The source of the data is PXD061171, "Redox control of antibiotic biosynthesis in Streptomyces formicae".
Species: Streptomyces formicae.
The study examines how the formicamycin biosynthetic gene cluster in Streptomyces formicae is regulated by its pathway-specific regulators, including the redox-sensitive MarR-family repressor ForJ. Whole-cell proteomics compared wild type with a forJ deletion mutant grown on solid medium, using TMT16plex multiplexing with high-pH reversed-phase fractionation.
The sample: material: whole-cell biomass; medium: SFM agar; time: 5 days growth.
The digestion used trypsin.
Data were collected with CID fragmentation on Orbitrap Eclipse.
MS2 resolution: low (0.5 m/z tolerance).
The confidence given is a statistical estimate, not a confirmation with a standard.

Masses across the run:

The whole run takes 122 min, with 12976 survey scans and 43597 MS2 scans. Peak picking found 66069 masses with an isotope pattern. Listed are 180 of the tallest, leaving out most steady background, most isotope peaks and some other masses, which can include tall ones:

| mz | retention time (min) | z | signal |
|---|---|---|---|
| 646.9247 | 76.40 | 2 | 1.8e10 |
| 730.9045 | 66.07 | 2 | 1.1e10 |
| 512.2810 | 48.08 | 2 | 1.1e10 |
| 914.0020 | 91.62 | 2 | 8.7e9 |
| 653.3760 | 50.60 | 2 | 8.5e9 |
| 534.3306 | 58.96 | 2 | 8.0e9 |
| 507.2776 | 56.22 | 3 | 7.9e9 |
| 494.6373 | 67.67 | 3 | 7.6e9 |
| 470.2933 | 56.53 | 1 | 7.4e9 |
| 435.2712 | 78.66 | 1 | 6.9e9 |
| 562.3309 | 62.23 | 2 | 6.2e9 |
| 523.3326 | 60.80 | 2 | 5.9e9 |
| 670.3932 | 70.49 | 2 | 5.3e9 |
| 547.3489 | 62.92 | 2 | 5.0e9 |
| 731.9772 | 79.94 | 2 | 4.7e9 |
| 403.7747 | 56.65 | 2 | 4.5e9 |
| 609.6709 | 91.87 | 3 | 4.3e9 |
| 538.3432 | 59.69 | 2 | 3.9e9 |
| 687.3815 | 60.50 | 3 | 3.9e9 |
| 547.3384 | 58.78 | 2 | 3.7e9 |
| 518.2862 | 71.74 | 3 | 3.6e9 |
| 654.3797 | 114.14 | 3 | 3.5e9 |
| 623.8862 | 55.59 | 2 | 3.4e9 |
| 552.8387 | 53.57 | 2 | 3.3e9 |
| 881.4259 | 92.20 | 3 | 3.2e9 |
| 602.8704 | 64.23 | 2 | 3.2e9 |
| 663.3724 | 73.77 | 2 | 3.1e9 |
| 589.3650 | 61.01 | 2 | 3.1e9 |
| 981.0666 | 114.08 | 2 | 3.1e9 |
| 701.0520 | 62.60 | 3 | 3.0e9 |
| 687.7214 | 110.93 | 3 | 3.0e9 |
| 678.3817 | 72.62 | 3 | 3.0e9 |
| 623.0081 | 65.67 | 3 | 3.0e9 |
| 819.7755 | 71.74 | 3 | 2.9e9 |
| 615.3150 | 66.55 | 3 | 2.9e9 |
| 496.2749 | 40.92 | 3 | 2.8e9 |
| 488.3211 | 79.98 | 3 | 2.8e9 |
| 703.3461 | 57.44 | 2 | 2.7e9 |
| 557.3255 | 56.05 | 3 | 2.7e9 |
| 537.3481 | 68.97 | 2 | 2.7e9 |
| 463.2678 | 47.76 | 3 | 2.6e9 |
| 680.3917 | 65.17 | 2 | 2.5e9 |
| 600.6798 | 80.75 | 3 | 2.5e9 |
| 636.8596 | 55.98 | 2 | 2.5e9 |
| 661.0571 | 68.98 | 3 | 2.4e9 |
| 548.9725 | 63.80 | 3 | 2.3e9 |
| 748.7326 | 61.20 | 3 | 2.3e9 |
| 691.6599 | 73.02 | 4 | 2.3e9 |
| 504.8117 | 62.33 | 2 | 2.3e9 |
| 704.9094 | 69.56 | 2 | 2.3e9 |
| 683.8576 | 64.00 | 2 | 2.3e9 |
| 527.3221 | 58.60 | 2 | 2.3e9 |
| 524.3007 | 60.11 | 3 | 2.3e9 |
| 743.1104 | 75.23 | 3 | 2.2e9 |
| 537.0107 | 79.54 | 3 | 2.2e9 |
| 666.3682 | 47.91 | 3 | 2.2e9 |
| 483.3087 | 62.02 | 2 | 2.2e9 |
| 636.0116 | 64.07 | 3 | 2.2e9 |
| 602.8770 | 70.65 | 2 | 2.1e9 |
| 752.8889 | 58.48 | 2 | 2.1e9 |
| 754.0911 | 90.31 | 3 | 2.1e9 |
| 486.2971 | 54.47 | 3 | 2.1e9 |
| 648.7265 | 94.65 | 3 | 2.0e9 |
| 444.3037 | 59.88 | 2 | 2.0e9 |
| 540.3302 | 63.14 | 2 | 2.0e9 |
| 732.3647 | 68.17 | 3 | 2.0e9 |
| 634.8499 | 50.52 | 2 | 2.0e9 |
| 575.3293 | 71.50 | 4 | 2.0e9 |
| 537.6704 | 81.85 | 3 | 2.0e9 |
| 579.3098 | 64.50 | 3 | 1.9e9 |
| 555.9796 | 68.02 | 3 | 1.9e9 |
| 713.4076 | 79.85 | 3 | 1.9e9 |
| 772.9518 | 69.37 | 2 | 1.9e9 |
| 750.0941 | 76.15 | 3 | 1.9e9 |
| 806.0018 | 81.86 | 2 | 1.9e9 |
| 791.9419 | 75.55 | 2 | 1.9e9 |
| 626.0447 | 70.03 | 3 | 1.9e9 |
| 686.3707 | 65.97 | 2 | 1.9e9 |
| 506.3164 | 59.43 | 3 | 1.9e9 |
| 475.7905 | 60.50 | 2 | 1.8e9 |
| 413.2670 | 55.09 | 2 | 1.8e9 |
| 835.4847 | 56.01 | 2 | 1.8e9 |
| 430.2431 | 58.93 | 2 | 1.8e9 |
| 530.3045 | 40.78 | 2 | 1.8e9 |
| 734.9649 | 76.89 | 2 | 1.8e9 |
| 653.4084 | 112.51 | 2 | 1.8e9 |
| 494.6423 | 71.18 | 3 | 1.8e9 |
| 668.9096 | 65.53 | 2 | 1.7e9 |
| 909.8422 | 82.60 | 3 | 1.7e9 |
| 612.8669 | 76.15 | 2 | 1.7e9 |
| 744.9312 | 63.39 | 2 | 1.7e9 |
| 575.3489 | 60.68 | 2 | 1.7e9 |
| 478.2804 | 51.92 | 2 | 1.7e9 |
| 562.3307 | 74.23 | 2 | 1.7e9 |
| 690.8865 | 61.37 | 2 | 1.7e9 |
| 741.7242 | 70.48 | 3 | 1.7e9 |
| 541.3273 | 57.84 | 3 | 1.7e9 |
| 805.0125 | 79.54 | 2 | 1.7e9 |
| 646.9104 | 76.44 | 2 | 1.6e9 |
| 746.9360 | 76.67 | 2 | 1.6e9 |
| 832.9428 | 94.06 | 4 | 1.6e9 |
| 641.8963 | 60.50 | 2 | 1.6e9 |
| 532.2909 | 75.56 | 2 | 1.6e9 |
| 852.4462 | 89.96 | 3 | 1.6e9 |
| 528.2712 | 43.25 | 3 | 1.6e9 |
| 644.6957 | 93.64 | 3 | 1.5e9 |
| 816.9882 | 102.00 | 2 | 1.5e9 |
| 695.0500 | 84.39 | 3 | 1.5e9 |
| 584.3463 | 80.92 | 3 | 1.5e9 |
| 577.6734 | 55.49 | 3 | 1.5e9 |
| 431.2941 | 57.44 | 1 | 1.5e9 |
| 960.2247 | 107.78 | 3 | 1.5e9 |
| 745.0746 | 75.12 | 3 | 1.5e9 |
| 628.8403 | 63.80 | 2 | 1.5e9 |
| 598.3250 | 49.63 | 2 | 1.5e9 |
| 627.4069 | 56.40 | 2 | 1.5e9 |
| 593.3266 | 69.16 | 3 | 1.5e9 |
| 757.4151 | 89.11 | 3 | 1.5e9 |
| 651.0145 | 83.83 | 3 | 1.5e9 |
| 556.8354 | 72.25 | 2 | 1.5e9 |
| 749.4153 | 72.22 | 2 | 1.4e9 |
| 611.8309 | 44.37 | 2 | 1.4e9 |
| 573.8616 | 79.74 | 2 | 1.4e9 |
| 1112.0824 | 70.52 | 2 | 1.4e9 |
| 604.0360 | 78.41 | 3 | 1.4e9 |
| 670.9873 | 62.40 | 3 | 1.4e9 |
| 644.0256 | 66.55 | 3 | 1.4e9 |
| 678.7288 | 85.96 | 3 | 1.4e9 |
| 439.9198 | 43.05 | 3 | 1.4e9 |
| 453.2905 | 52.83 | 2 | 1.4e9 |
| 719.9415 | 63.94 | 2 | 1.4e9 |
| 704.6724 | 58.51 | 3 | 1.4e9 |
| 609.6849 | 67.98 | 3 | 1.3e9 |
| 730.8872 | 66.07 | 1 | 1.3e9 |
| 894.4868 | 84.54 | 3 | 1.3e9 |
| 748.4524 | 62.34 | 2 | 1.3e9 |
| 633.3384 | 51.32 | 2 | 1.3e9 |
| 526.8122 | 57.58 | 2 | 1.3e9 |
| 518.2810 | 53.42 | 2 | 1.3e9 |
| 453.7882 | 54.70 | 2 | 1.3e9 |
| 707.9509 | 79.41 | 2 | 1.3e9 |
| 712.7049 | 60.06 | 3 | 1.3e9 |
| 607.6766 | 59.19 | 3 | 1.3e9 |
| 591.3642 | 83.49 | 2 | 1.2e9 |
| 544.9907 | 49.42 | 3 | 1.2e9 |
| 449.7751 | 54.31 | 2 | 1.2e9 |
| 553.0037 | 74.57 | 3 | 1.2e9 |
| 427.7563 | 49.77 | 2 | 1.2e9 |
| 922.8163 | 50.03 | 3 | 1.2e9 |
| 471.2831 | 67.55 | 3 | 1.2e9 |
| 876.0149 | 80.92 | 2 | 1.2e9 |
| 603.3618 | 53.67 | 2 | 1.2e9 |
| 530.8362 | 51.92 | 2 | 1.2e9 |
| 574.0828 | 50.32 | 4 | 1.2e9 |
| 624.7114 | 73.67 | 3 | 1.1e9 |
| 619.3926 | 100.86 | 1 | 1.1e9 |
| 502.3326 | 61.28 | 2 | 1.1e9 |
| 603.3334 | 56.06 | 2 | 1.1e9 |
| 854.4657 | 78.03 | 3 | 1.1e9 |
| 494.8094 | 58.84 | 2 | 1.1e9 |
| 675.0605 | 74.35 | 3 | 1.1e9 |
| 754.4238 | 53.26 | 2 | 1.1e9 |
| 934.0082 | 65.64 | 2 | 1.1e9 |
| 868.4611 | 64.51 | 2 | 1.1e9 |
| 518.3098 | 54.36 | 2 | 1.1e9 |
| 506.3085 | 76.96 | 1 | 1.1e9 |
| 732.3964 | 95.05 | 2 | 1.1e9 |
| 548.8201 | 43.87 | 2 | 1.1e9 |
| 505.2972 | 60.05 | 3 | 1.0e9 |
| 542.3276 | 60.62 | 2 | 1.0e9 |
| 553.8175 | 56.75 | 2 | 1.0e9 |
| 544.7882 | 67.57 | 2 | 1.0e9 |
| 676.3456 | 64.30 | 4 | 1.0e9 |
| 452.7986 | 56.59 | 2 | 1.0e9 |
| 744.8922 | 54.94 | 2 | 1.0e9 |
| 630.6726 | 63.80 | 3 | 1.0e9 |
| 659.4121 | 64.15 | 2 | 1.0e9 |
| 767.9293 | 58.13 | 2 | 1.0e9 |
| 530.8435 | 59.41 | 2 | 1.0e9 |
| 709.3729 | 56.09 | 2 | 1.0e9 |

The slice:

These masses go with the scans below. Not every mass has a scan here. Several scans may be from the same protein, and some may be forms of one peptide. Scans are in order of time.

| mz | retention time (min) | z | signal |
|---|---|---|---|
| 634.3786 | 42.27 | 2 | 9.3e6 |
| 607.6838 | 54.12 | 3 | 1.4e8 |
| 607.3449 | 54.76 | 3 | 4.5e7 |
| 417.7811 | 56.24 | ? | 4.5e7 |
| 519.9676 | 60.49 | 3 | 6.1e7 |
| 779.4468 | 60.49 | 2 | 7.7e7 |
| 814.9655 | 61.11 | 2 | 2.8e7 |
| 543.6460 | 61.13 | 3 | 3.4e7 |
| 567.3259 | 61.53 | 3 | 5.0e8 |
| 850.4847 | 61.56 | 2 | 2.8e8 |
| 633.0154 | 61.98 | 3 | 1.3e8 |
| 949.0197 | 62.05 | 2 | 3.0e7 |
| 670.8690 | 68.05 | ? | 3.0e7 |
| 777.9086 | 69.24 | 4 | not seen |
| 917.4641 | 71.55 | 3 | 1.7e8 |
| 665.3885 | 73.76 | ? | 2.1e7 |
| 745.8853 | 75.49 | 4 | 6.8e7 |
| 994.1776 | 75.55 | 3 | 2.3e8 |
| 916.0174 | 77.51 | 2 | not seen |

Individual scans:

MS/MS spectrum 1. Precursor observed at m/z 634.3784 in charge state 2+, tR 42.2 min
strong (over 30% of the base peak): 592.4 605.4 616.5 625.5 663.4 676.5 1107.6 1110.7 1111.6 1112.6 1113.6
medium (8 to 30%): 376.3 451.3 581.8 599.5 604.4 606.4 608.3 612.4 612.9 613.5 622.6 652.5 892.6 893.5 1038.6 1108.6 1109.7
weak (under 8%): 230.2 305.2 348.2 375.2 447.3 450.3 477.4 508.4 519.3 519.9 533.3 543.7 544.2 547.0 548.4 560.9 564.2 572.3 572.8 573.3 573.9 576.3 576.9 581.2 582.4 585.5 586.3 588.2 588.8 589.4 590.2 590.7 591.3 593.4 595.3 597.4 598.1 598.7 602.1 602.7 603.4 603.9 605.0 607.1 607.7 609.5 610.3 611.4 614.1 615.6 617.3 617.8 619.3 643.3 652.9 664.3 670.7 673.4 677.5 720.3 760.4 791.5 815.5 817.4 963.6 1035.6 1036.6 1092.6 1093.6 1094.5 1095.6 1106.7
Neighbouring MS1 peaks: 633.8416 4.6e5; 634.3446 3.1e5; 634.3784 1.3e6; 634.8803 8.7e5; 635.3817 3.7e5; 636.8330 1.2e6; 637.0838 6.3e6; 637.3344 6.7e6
Ion assignments: [(348.2, "a(1)"), (376.3, "b(1)"), (451.3, "y(1)"), (477.4, "b(2)"), (508.4, "y(2)"), (592.4, "b(3)"), (593.4, "b(3) isotope"), (605.4, "y(3)"), (606.4, "y(3) isotope"), (625.5, "prec-H2O++"), (663.4, "b(4)"), (664.3, "b(4) isotope"), (676.5, "y(4)"), (677.5, "y(4) isotope"), (760.4, "b(5)"), (791.5, "y(5)"), (817.4, "b(6)"), (892.6, "y(6)"), (893.5, "y(6) isotope")]
Proposed peptides:
* (tmtpro)-ATDAPGK(tmtpro): near certain

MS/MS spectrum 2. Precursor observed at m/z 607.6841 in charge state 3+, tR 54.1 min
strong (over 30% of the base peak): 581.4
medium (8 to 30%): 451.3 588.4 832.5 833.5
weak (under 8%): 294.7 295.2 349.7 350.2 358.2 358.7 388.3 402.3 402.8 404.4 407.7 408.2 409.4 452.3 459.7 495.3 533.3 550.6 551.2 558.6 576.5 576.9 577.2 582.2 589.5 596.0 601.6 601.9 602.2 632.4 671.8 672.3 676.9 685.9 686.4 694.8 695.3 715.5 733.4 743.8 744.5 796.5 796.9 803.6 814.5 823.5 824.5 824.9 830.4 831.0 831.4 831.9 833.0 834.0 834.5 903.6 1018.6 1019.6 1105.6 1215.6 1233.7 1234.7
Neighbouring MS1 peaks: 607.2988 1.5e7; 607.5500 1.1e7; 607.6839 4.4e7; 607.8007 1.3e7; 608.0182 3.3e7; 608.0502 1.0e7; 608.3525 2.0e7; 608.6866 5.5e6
Ion assignments: [(294.7, "y(2)++"), (402.3, "y(4)++"), (451.3, "y(1)"), (459.7, "y(5)++"), (588.4, "y(2)"), (589.5, "y(2) isotope"), (632.4, "b(3)"), (685.9, "b(10)++"), (715.5, "b(4)-H2O"), (733.4, "b(4)"), (832.5, "b(5)"), (903.6, "b(6)"), (1018.6, "b(7)"), (1019.6, "b(7) isotope"), (1233.7, "b(9)"), (1234.7, "b(9) isotope")]
Proposed peptides:
* (tmtpro)-VEVTVADSQHK(tmtpro): near certain

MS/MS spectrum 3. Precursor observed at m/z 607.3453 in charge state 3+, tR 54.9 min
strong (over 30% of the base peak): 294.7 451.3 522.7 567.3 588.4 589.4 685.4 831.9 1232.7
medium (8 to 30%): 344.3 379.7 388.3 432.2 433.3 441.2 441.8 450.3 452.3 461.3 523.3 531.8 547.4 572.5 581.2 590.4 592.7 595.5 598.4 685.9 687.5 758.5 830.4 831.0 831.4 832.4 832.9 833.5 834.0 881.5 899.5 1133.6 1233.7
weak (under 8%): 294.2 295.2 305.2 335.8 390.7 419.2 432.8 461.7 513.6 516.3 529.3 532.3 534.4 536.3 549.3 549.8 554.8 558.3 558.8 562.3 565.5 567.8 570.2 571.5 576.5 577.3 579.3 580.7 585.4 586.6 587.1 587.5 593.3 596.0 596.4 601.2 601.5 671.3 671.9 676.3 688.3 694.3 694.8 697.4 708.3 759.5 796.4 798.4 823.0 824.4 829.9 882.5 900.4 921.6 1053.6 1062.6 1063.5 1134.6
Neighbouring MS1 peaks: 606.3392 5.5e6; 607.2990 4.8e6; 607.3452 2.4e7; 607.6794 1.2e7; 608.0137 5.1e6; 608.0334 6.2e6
Ion assignments: [(294.7, "y(2)++"), (344.3, "y(3)++"), (379.7, "y(4)++"), (441.2, "b(6)-H2O++"), (450.3, "b(6)++"), (451.3, "y(1)"), (452.3, "y(1) isotope"), (461.3, "y(5)++"), (516.3, "b(3)-H2O"), (522.7, "b(7)-H2O++"), (531.8, "b(7)++"), (534.4, "b(3)"), (562.3, "y(7)++"), (567.3, "b(8)++"), (588.4, "y(2)"), (589.4, "y(2) isotope"), (685.4, "b(10)++"), (687.5, "y(3)"), (688.3, "y(3) isotope"), (697.4, "b(4)"), (758.5, "y(4)"), (759.5, "y(4) isotope"), (798.4, "b(5)"), (881.5, "b(6)-H2O"), (882.5, "b(6)-H2O isotope"), (899.5, "b(6)"), (900.4, "b(6) isotope"), (921.6, "y(5)"), (1062.6, "b(7)"), (1063.5, "b(7) isotope"), (1133.6, "b(8)"), (1134.6, "b(8) isotope"), (1232.7, "b(9)"), (1233.7, "b(9) isotope")]
Proposed peptides:
* (tmtpro)-TGAYTTYAVHK(tmtpro): near certain

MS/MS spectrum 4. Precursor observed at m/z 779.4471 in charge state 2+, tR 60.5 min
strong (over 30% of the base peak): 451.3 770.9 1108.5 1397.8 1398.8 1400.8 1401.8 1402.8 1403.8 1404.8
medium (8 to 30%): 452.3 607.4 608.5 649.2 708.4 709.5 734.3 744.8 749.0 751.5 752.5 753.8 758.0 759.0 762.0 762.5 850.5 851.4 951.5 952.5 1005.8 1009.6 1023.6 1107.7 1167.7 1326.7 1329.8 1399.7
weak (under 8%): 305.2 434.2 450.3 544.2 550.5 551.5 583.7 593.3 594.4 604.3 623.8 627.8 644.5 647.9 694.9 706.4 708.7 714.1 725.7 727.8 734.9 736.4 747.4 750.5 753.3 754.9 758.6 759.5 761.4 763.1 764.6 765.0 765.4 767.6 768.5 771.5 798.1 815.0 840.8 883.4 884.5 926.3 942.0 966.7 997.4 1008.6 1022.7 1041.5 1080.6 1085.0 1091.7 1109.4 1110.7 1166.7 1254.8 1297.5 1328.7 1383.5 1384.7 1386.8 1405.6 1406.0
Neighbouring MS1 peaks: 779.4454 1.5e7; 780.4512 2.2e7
Ion assignments: [(451.3, "y(1)"), (452.3, "y(1) isotope"), (550.5, "y(2)"), (593.3, "b(4)"), (607.4, "y(3)"), (708.4, "y(4)"), (762.5, "y(5)-NH3"), (850.5, "b(6)"), (951.5, "b(7)"), (1008.6, "b(8)"), (1022.7, "y(7)"), (1091.7, "y(8)-H2O"), (1107.7, "b(9)"), (1166.7, "y(9)")]
Proposed peptides:
* (tmtpro)-SGSGWATGVK(tmtpro): very likely

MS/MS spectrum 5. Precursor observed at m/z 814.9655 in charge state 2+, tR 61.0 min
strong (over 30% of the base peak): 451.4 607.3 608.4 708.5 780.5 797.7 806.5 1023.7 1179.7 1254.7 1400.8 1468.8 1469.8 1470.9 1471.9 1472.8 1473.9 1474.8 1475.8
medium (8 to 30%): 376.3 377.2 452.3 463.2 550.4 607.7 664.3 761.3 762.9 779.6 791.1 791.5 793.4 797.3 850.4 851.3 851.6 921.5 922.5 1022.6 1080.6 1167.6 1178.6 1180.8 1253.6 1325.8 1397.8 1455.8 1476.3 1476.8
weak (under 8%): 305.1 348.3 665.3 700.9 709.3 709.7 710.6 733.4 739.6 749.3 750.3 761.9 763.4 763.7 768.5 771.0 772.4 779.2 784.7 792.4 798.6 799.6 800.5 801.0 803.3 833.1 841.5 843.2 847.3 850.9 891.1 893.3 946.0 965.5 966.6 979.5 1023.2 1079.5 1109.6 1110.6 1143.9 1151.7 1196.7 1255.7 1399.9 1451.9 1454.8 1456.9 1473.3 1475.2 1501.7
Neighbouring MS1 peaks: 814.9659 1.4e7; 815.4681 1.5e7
Relative to scan 4, the neutral mass is about 71.04 Da heavier. Shared peaks include scan 4's y(1), y(2) and y(4). Moved by the same mass: that scan's b(4) to 664.3 (b(5) here), b(6) to 921.5 (b(7) here), b(8) to 1079.5 (b(9) here), b(9) to 1178.6 (b(10) here).
Ion assignments: [(348.3, "a(1)"), (376.3, "b(1)"), (451.4, "y(1)"), (452.3, "y(1) isotope"), (463.2, "b(2)"), (550.4, "y(2)"), (607.3, "b(4) or y(3)"), (664.3, "b(5)"), (708.5, "y(4)"), (779.6, "y(5)"), (850.4, "b(6)"), (921.5, "b(7)"), (965.5, "y(6)"), (1022.6, "y(7) or b(8)"), (1079.5, "b(9)"), (1109.6, "y(8)"), (1178.6, "b(10)"), (1253.6, "y(10)")]
Proposed peptides:
* (tmtpro)-ASGSGWATGVK(tmtpro): near certain

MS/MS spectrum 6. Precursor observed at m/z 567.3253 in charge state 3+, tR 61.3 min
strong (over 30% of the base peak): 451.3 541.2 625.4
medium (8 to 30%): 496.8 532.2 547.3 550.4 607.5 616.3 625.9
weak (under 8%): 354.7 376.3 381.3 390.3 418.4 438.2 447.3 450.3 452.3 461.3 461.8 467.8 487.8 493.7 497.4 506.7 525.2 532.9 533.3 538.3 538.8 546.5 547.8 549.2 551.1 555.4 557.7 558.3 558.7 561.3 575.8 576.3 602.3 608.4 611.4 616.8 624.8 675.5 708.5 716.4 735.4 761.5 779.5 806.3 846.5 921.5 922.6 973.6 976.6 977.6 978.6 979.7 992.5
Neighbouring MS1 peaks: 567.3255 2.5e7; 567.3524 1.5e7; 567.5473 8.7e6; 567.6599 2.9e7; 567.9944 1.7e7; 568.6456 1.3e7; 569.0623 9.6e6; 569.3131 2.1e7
Compared with scan 5, this peptide measures about 71.04 Da heavier. Recurring here: that scan's y(1), y(2) and y(4). Moved by the same mass: scan 5's b(1) to 447.3 (b(2) here), b(5) to 735.4 (b(6) here), b(6) to 921.5 (b(7) here).
Ion assignments: [(447.3, "b(2)"), (451.3, "y(1)"), (461.3, "b(7)++"), (496.8, "b(8)++"), (538.3, "b(9)-H2O++"), (547.3, "b(9)++"), (550.4, "y(2)"), (555.4, "y(8)++"), (575.8, "b(10)++"), (607.5, "y(3)"), (608.4, "y(3) isotope"), (616.3, "b(11)-H2O++"), (625.4, "b(11)++"), (708.5, "y(4)"), (735.4, "b(6)"), (761.5, "y(5)-H2O"), (921.5, "b(7)"), (922.6, "b(7) isotope")]
Proposed peptides:
* (tmtpro)-AASGSGWATGVK(tmtpro): near certain

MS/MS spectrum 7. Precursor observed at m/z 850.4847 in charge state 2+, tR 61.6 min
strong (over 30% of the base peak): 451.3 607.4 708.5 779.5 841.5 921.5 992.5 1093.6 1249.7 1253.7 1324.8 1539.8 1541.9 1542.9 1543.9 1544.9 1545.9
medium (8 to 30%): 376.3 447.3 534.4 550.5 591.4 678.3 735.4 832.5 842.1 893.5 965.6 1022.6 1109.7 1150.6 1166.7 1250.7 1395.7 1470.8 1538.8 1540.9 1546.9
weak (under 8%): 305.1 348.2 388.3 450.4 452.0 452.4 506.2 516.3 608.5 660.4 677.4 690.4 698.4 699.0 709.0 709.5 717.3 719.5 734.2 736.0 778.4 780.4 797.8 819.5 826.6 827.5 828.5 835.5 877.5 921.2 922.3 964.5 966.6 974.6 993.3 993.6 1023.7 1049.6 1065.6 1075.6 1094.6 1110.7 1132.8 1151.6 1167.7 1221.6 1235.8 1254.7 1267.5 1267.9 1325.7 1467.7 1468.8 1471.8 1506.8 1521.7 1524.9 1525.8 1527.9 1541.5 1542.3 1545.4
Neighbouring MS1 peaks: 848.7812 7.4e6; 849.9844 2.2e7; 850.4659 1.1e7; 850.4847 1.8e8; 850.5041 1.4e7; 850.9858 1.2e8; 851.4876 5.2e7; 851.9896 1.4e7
Same neutral mass as scan 6, in a different charge state and at about the same time. The peaks in common include that scan's b(2), b(6), b(7), y(1), y(2), y(3) and y(4).
Ion assignments: [(348.2, "a(1)"), (376.3, "b(1)"), (447.3, "b(2)"), (451.3, "y(1)"), (516.3, "b(3)-H2O"), (534.4, "b(3)"), (550.5, "y(2)"), (591.4, "b(4)"), (607.4, "y(3)"), (608.5, "y(3) isotope"), (660.4, "b(5)-H2O"), (678.3, "b(5)"), (708.5, "y(4)"), (717.3, "b(6)-H2O"), (735.4, "b(6)"), (779.5, "y(5)"), (780.4, "y(5) isotope"), (841.5, "prec-H2O++"), (893.5, "a(7)"), (921.5, "b(7)"), (965.6, "y(6)"), (966.6, "y(6) isotope"), (974.6, "b(8)-H2O"), (992.5, "b(8)"), (993.3, "b(8) isotope"), (1022.6, "y(7)"), (1023.7, "y(7) isotope"), (1065.6, "a(9)"), (1075.6, "b(9)-H2O"), (1093.6, "b(9)"), (1094.6, "b(9) isotope"), (1109.7, "y(8)"), (1110.7, "y(8) isotope"), (1150.6, "b(10)"), (1151.6, "b(10) isotope"), (1166.7, "y(9)"), (1167.7, "y(9) isotope"), (1221.6, "a(11)"), (1249.7, "b(11)"), (1250.7, "b(11) isotope"), (1253.7, "y(10)"), (1254.7, "y(10) isotope"), (1324.8, "y(11)"), (1325.7, "y(11) isotope")]
Proposed peptides:
* (tmtpro)-AASGSGWATGVK(tmtpro): near certain

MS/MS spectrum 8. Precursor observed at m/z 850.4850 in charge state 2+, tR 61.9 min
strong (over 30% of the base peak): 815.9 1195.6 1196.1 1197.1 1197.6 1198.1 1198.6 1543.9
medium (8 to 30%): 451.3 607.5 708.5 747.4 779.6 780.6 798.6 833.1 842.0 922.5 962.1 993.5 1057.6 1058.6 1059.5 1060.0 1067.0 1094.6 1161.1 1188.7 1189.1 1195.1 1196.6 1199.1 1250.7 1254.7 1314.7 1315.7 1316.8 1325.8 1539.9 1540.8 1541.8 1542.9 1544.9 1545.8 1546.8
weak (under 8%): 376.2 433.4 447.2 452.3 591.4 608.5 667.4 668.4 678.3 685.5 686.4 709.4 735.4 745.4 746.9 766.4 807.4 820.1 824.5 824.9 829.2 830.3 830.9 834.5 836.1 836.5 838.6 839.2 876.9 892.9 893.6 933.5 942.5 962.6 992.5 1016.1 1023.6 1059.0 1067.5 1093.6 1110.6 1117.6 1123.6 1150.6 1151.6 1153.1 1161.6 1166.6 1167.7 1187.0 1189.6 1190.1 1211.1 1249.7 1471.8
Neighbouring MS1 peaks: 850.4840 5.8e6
The same precursor as scan 7 and at about the same time. The peaks in common include scan 7's b(9), b(10), b(11), y(1), y(3), y(4), y(5) and y(9).
Ion assignments: [(376.2, "b(1)"), (433.4, "y(1)-H2O"), (447.2, "b(2)"), (451.3, "y(1)"), (452.3, "y(1) isotope"), (591.4, "b(4)"), (607.5, "y(3)"), (678.3, "b(5)"), (708.5, "y(4)"), (709.4, "y(4) isotope"), (735.4, "b(6)"), (779.6, "y(5)"), (992.5, "b(8)"), (1093.6, "b(9)"), (1150.6, "b(10)"), (1166.6, "y(9)"), (1249.7, "b(11)")]
Proposed peptides:
* (tmtpro)-AASGSGWATGVK(tmtpro): very likely

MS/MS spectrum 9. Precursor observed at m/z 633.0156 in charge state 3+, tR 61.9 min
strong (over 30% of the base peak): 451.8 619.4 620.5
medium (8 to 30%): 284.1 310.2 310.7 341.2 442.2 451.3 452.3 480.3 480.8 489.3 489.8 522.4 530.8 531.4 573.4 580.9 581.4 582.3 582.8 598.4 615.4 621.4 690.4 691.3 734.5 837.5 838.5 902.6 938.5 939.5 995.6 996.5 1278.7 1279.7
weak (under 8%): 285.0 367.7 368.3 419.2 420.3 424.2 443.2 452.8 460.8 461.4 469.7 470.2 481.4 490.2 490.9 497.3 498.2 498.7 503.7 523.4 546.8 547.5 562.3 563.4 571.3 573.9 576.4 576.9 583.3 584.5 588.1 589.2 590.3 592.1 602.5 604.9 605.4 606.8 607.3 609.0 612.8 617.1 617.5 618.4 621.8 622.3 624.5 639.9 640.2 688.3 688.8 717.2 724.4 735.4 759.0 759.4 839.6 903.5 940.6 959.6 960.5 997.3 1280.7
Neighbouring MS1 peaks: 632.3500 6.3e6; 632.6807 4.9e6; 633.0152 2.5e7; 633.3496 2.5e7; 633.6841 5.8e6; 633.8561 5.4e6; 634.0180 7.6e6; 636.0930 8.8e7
Ion assignments: [(310.2, "y(3)++ or b(4)++"), (420.3, "b(1)"), (451.3, "y(1)"), (451.8, "y(6)++"), (480.3, "y(7)++"), (489.3, "b(8)-H2O++"), (522.4, "y(2)"), (523.4, "y(2) isotope"), (530.8, "y(8)++"), (546.8, "b(9)++"), (562.3, "b(3)"), (573.4, "b(10)-H2O++"), (582.3, "b(10)++"), (619.4, "y(3)"), (620.5, "y(3) isotope"), (690.4, "b(5)"), (691.3, "b(5) isotope"), (734.5, "y(4)"), (735.4, "y(4) isotope"), (837.5, "b(6)"), (838.5, "b(6) isotope"), (902.6, "y(6)"), (903.5, "y(6) isotope"), (938.5, "b(7)"), (959.6, "y(7)"), (960.5, "y(7) isotope"), (995.6, "b(8)"), (996.5, "b(8) isotope"), (1278.7, "b(11) or y(10)")]
Proposed peptides:
* (tmtpro)-DAAGAFTGPADPAK(tmtpro): near certain

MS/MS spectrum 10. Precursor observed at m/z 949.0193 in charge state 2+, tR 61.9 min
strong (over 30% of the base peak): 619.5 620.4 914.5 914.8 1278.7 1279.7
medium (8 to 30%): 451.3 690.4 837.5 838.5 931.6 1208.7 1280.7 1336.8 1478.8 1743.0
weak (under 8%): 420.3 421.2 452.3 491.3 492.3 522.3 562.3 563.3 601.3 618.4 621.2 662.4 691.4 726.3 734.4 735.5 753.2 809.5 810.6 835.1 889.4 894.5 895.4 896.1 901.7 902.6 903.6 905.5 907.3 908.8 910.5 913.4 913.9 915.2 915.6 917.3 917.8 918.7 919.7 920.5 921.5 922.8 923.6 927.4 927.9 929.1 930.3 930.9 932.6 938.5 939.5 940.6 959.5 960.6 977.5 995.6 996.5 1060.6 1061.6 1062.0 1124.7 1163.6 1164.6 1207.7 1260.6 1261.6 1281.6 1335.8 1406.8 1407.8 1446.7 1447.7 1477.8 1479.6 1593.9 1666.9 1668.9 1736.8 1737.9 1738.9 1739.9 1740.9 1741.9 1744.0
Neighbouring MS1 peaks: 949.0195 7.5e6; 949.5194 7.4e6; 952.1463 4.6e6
Same neutral mass as scan 9, at another charge and at about the same time. Recurring here: scan 9's b(6), b(7), b(8), y(1), y(3), y(4), y(6) and y(7).
Ion assignments: [(420.3, "b(1)"), (421.2, "b(1) isotope"), (451.3, "y(1)"), (452.3, "y(1) isotope"), (491.3, "b(2)"), (492.3, "b(2) isotope"), (562.3, "b(3)"), (563.3, "b(3) isotope"), (619.5, "y(3)"), (620.4, "y(3) isotope"), (690.4, "b(5)"), (691.4, "b(5) isotope"), (734.4, "y(4)"), (735.5, "y(4) isotope"), (837.5, "b(6)"), (902.6, "y(6)"), (920.5, "b(7)-H2O"), (921.5, "b(7)-NH3"), (938.5, "b(7)"), (939.5, "b(7) isotope"), (959.5, "y(7)"), (995.6, "b(8)"), (1060.6, "y(8)"), (1163.6, "b(10)"), (1207.7, "y(9)"), (1278.7, "y(10) or b(11)"), (1335.8, "y(11)"), (1477.8, "y(13)")]
Proposed peptides:
* (tmtpro)-DAAGAFTGPADPAK(tmtpro): near certain

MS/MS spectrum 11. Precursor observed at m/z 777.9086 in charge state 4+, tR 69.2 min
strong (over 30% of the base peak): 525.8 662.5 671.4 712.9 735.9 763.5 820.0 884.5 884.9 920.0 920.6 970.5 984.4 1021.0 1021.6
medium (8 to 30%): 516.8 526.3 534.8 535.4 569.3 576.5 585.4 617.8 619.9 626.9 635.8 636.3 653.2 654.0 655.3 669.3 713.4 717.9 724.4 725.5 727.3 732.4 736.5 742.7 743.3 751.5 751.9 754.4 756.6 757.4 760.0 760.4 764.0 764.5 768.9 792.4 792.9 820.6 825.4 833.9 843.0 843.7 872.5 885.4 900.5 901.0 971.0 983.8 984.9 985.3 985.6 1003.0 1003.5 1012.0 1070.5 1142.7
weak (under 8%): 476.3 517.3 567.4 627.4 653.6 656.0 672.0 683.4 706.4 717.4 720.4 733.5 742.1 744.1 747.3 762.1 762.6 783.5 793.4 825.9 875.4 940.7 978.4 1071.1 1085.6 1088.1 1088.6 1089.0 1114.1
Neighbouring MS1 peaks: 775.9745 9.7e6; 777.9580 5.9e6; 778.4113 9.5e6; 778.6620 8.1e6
Ion assignments: [(534.8, "b(8)++"), (585.4, "b(9)++"), (653.2, "b(3)"), (671.4, "b(11)++"), (706.4, "b(4)-H2O"), (712.9, "y(14)++"), (724.4, "b(4)"), (735.9, "b(12)++"), (763.5, "y(15)++"), (820.0, "y(16)++"), (825.4, "b(5)"), (843.0, "b(14)++"), (884.5, "y(17)++"), (900.5, "b(15)++"), (920.0, "y(18)++"), (970.5, "y(19)++"), (1021.0, "y(20)++"), (1070.5, "y(21)++ or b(19)++"), (1114.1, "y(22)++"), (1142.7, "y(23)++")]
Proposed peptides:
* K(tmtpro)GYATGSVTTAELTDATPAVLASHATDR: near certain

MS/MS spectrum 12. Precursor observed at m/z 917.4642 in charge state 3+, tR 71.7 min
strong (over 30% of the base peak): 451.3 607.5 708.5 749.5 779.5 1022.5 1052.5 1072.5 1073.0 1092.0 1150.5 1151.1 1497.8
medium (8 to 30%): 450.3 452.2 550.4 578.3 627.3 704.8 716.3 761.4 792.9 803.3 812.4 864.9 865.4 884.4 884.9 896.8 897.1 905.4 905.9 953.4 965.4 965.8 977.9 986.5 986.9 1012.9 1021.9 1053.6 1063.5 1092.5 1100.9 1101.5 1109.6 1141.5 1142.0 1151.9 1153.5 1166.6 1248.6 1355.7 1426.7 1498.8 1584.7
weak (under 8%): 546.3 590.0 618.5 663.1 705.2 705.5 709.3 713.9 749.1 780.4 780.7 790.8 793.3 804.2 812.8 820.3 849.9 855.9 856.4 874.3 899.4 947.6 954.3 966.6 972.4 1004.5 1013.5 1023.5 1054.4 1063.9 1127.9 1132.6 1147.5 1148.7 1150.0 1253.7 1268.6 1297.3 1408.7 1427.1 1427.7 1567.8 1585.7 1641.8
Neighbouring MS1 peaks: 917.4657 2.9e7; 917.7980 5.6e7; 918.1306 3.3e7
Against scan 8, this peptide measures about 1050.42 Da heavier. Recurring here: that scan's y(1), y(3), y(4), y(5) and y(9). Shifted by that mass: that scan's b(1) to 1426.7 (b(11) here), b(2) to 1497.8 (b(12) here), b(4) to 1641.8 (b(14) here).
Ion assignments: [(451.3, "y(1)"), (452.2, "y(1) isotope"), (550.4, "y(2)"), (578.3, "b(3)"), (607.5, "y(3)"), (627.3, "y(10)++"), (663.1, "y(11)++"), (704.8, "b(11)-H2O++"), (708.5, "y(4)"), (709.3, "y(4) isotope"), (713.9, "b(11)++"), (749.5, "b(12)++"), (761.4, "y(5)-H2O"), (779.5, "y(5)"), (780.4, "y(5) isotope"), (792.9, "b(13)++"), (812.4, "b(14)-H2O++"), (849.9, "y(15)++"), (855.9, "b(15)-H2O++"), (864.9, "b(15)++"), (884.4, "b(16)-H2O++"), (899.4, "y(16)++"), (947.6, "y(6)-H2O"), (953.4, "b(6)"), (954.3, "b(6) isotope"), (986.5, "b(17)++"), (1004.5, "y(7)-H2O"), (1012.9, "b(18)-H2O++"), (1021.9, "b(18)++"), (1022.5, "y(7)"), (1023.5, "y(7) isotope"), (1052.5, "b(7)"), (1053.6, "b(7) isotope"), (1063.5, "b(19)-H2O++"), (1072.5, "b(19)++"), (1092.0, "b(20)-H2O++"), (1100.9, "b(20)++"), (1109.6, "y(8)"), (1141.5, "b(21)-H2O++"), (1148.7, "y(9)-H2O"), (1150.5, "b(21)++"), (1153.5, "b(8)"), (1166.6, "y(9)"), (1253.7, "y(10)"), (1268.6, "b(9)"), (1355.7, "b(10)"), (1408.7, "b(11)-H2O"), (1426.7, "b(11)"), (1497.8, "b(12)"), (1498.8, "b(12) isotope"), (1584.7, "b(13)"), (1585.7, "b(13) isotope"), (1641.8, "b(14)")]
Proposed peptides:
* (tmtpro)-DGTPDYVTDSAASGSGWATGVK(tmtpro): near certain

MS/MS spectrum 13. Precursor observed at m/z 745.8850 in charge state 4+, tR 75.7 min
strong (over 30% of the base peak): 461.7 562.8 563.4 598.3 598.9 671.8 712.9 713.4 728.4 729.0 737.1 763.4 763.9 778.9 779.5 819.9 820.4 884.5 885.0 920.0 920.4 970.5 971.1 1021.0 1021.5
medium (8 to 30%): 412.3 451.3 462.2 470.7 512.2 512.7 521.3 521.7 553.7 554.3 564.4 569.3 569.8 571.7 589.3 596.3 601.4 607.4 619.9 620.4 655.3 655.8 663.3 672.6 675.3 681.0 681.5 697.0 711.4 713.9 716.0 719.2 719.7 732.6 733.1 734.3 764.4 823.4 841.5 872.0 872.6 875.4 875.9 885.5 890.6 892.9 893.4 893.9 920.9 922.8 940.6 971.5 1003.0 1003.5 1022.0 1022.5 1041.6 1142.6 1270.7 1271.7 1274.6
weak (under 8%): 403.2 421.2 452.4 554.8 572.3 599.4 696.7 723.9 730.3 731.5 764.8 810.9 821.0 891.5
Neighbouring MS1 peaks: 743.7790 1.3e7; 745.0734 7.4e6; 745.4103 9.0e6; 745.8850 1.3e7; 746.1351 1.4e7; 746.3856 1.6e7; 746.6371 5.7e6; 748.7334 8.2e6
Against scan 11, this peptide measures about 128.09 Da lighter. The peaks in common include scan 11's y(14)++, y(15)++, y(16)++, y(17)++, y(18)++, y(19)++ and y(20)++. Moved by the same mass, divided by the ion's charge: scan 11's b(4) to 596.3 (b(3) here), b(14)++ to 778.9 (b(13)++ here).
Ion assignments: [(421.2, "b(6)++"), (462.2, "y(4)"), (596.3, "b(3)"), (655.3, "y(13)++"), (712.9, "y(14)++"), (763.9, "y(15)++"), (778.9, "b(13)++"), (810.9, "y(16)-H2O++"), (819.9, "y(16)++"), (823.4, "b(6)-H2O"), (841.5, "b(6)"), (872.0, "b(15)++"), (884.5, "y(17)++"), (920.0, "y(18)++"), (940.6, "b(7)"), (970.5, "y(19)++"), (1021.0, "y(20)++"), (1041.6, "b(8)"), (1142.6, "b(9) or y(23)++")]
Proposed peptides:
* (tmtpro)-GYATGSVTTAELTDATPAVLASHATDR: near certain

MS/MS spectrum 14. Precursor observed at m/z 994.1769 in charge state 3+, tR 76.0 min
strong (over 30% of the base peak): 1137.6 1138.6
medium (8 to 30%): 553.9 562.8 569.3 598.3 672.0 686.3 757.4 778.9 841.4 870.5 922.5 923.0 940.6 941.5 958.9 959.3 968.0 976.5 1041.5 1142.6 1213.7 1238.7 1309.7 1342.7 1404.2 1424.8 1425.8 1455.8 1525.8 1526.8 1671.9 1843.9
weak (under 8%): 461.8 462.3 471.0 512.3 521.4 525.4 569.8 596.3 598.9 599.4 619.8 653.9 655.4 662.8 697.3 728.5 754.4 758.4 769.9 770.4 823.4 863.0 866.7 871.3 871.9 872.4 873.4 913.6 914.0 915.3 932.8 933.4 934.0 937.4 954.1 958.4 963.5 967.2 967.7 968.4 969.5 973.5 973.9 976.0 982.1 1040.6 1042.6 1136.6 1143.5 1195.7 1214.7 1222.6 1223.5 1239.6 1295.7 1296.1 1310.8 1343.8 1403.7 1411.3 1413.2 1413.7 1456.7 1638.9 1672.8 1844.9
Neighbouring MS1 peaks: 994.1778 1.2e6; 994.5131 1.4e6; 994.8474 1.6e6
The same neutral mass as scan 13, in a different charge state and at about the same time. Shared peaks include scan 13's b(3), b(6), b(7), b(8), b(13)++, y(4) and y(13)++.
Ion assignments: [(462.3, "y(4)"), (525.4, "b(2)"), (569.3, "y(11)++"), (596.3, "b(3)"), (619.8, "y(12)++"), (655.4, "y(13)++"), (672.0, "b(11)++"), (686.3, "y(6)"), (754.4, "b(5)"), (757.4, "y(7)"), (758.4, "y(7) isotope"), (778.9, "b(13)++"), (841.4, "b(6)"), (870.5, "y(8)"), (871.3, "y(8) isotope"), (922.5, "b(16)++ or b(7)-H2O"), (940.6, "b(7)"), (941.5, "b(7) isotope"), (969.5, "y(9)"), (1040.6, "y(10)"), (1041.5, "b(8)"), (1042.6, "b(8) isotope"), (1137.6, "y(11)"), (1138.6, "y(11) isotope"), (1142.6, "b(9) or y(23)++"), (1195.7, "b(10)-H2O"), (1213.7, "b(10)"), (1214.7, "b(10) isotope"), (1238.7, "y(12)"), (1239.6, "y(12) isotope"), (1295.7, "b(24)++"), (1309.7, "y(13)"), (1310.8, "y(13) isotope"), (1342.7, "b(11)"), (1343.8, "b(11) isotope"), (1403.7, "b(26)++"), (1424.8, "y(14)"), (1425.8, "y(14) isotope"), (1455.8, "b(12)"), (1456.7, "b(12) isotope"), (1525.8, "y(15)"), (1526.8, "y(15) isotope"), (1638.9, "y(16)"), (1671.9, "b(14)"), (1672.8, "b(14) isotope"), (1843.9, "b(16)"), (1844.9, "b(16) isotope")]
Proposed peptides:
* (tmtpro)-GYATGSVTTAELTDATPAVLASHATDR: near certain

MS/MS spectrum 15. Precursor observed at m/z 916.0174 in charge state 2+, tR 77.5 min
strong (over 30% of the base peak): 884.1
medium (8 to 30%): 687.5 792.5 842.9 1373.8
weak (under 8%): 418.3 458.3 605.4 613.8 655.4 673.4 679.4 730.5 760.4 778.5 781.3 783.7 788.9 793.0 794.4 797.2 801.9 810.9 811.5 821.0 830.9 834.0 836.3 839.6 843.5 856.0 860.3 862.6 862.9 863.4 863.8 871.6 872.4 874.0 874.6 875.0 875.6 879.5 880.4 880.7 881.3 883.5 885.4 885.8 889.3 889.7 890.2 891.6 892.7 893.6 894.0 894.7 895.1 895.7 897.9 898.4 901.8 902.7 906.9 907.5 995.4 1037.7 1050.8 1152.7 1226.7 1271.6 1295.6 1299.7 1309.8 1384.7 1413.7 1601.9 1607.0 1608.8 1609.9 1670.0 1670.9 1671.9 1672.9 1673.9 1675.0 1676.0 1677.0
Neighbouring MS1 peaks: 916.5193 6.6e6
Ion assignments: [(418.3, "b(1)"), (687.5, "b(6)++"), (792.5, "b(8)++"), (794.4, "b(4)"), (842.9, "b(9)++"), (1037.7, "y(7)"), (1226.7, "b(5)"), (1373.8, "b(6)"), (1413.7, "y(10)")]
Proposed peptides:
* (tmtpro)-LNM(ox)DK(tmtpro)FPLTGA: near certain

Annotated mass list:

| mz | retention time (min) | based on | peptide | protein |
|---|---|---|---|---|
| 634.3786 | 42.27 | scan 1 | (tmtpro)-ATDAPGK(tmtpro) | Inosine-5'-monophosphate dehydrogenase (A0A291QED8) |
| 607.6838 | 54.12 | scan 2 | (tmtpro)-VEVTVADSQHK(tmtpro) | Inosine-5'-monophosphate dehydrogenase (A0A291QED8) |
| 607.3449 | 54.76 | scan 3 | (tmtpro)-TGAYTTYAVHK(tmtpro) | Alkaline phosphatase (A0A291QCJ4) |
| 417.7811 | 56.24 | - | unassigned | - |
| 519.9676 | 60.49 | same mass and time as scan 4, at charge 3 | (tmtpro)-SGSGWATGVK(tmtpro) | Alkaline phosphatase (A0A291QCJ4) |
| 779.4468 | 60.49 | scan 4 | (tmtpro)-SGSGWATGVK(tmtpro) | Alkaline phosphatase (A0A291QCJ4) |
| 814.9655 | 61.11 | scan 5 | (tmtpro)-ASGSGWATGVK(tmtpro) | Alkaline phosphatase (A0A291QCJ4) |
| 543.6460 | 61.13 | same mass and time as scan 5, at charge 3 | (tmtpro)-ASGSGWATGVK(tmtpro) | Alkaline phosphatase (A0A291QCJ4) |
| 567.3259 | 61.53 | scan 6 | (tmtpro)-AASGSGWATGVK(tmtpro) | Alkaline phosphatase (A0A291QCJ4) |
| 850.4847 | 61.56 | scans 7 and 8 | (tmtpro)-AASGSGWATGVK(tmtpro) | Alkaline phosphatase (A0A291QCJ4) |
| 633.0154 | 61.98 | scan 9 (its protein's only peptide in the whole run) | (tmtpro)-DAAGAFTGPADPAK(tmtpro) | Alpha-1,2-mannosidase (A0A291QLQ2) (rests on one peptide) |
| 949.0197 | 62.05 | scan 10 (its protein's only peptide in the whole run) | (tmtpro)-DAAGAFTGPADPAK(tmtpro) | Alpha-1,2-mannosidase (A0A291QLQ2) (rests on one peptide) |
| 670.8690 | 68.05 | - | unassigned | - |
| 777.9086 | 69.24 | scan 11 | K(tmtpro)GYATGSVTTAELTDATPAVLASHATDR | Alkaline phosphatase (A0A291QCJ4) |
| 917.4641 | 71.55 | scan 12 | (tmtpro)-DGTPDYVTDSAASGSGWATGVK(tmtpro) | Alkaline phosphatase (A0A291QCJ4) |
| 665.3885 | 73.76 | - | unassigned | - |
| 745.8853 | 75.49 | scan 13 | (tmtpro)-GYATGSVTTAELTDATPAVLASHATDR | Alkaline phosphatase (A0A291QCJ4) |
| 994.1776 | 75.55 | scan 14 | (tmtpro)-GYATGSVTTAELTDATPAVLASHATDR | Alkaline phosphatase (A0A291QCJ4) |
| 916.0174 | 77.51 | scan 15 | (tmtpro)-LNM(ox)DK(tmtpro)FPLTGA | Alkaline phosphatase (A0A291QCJ4) |

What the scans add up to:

- Scans 1 and 2: 2 peptides of Inosine-5'-monophosphate dehydrogenase (KY5_4859, A0A291QED8). These scans cover residues 307-313 and 379-389 of its 390 residues.
- Scans 3, 4, 5, 6, 7, 8, 11, 12, 13, 14 and 15: 8 peptides of Alkaline phosphatase (KY5_4199c, A0A291QCJ4). These scans cover residues 81-121 and 147-174 of its 461 residues.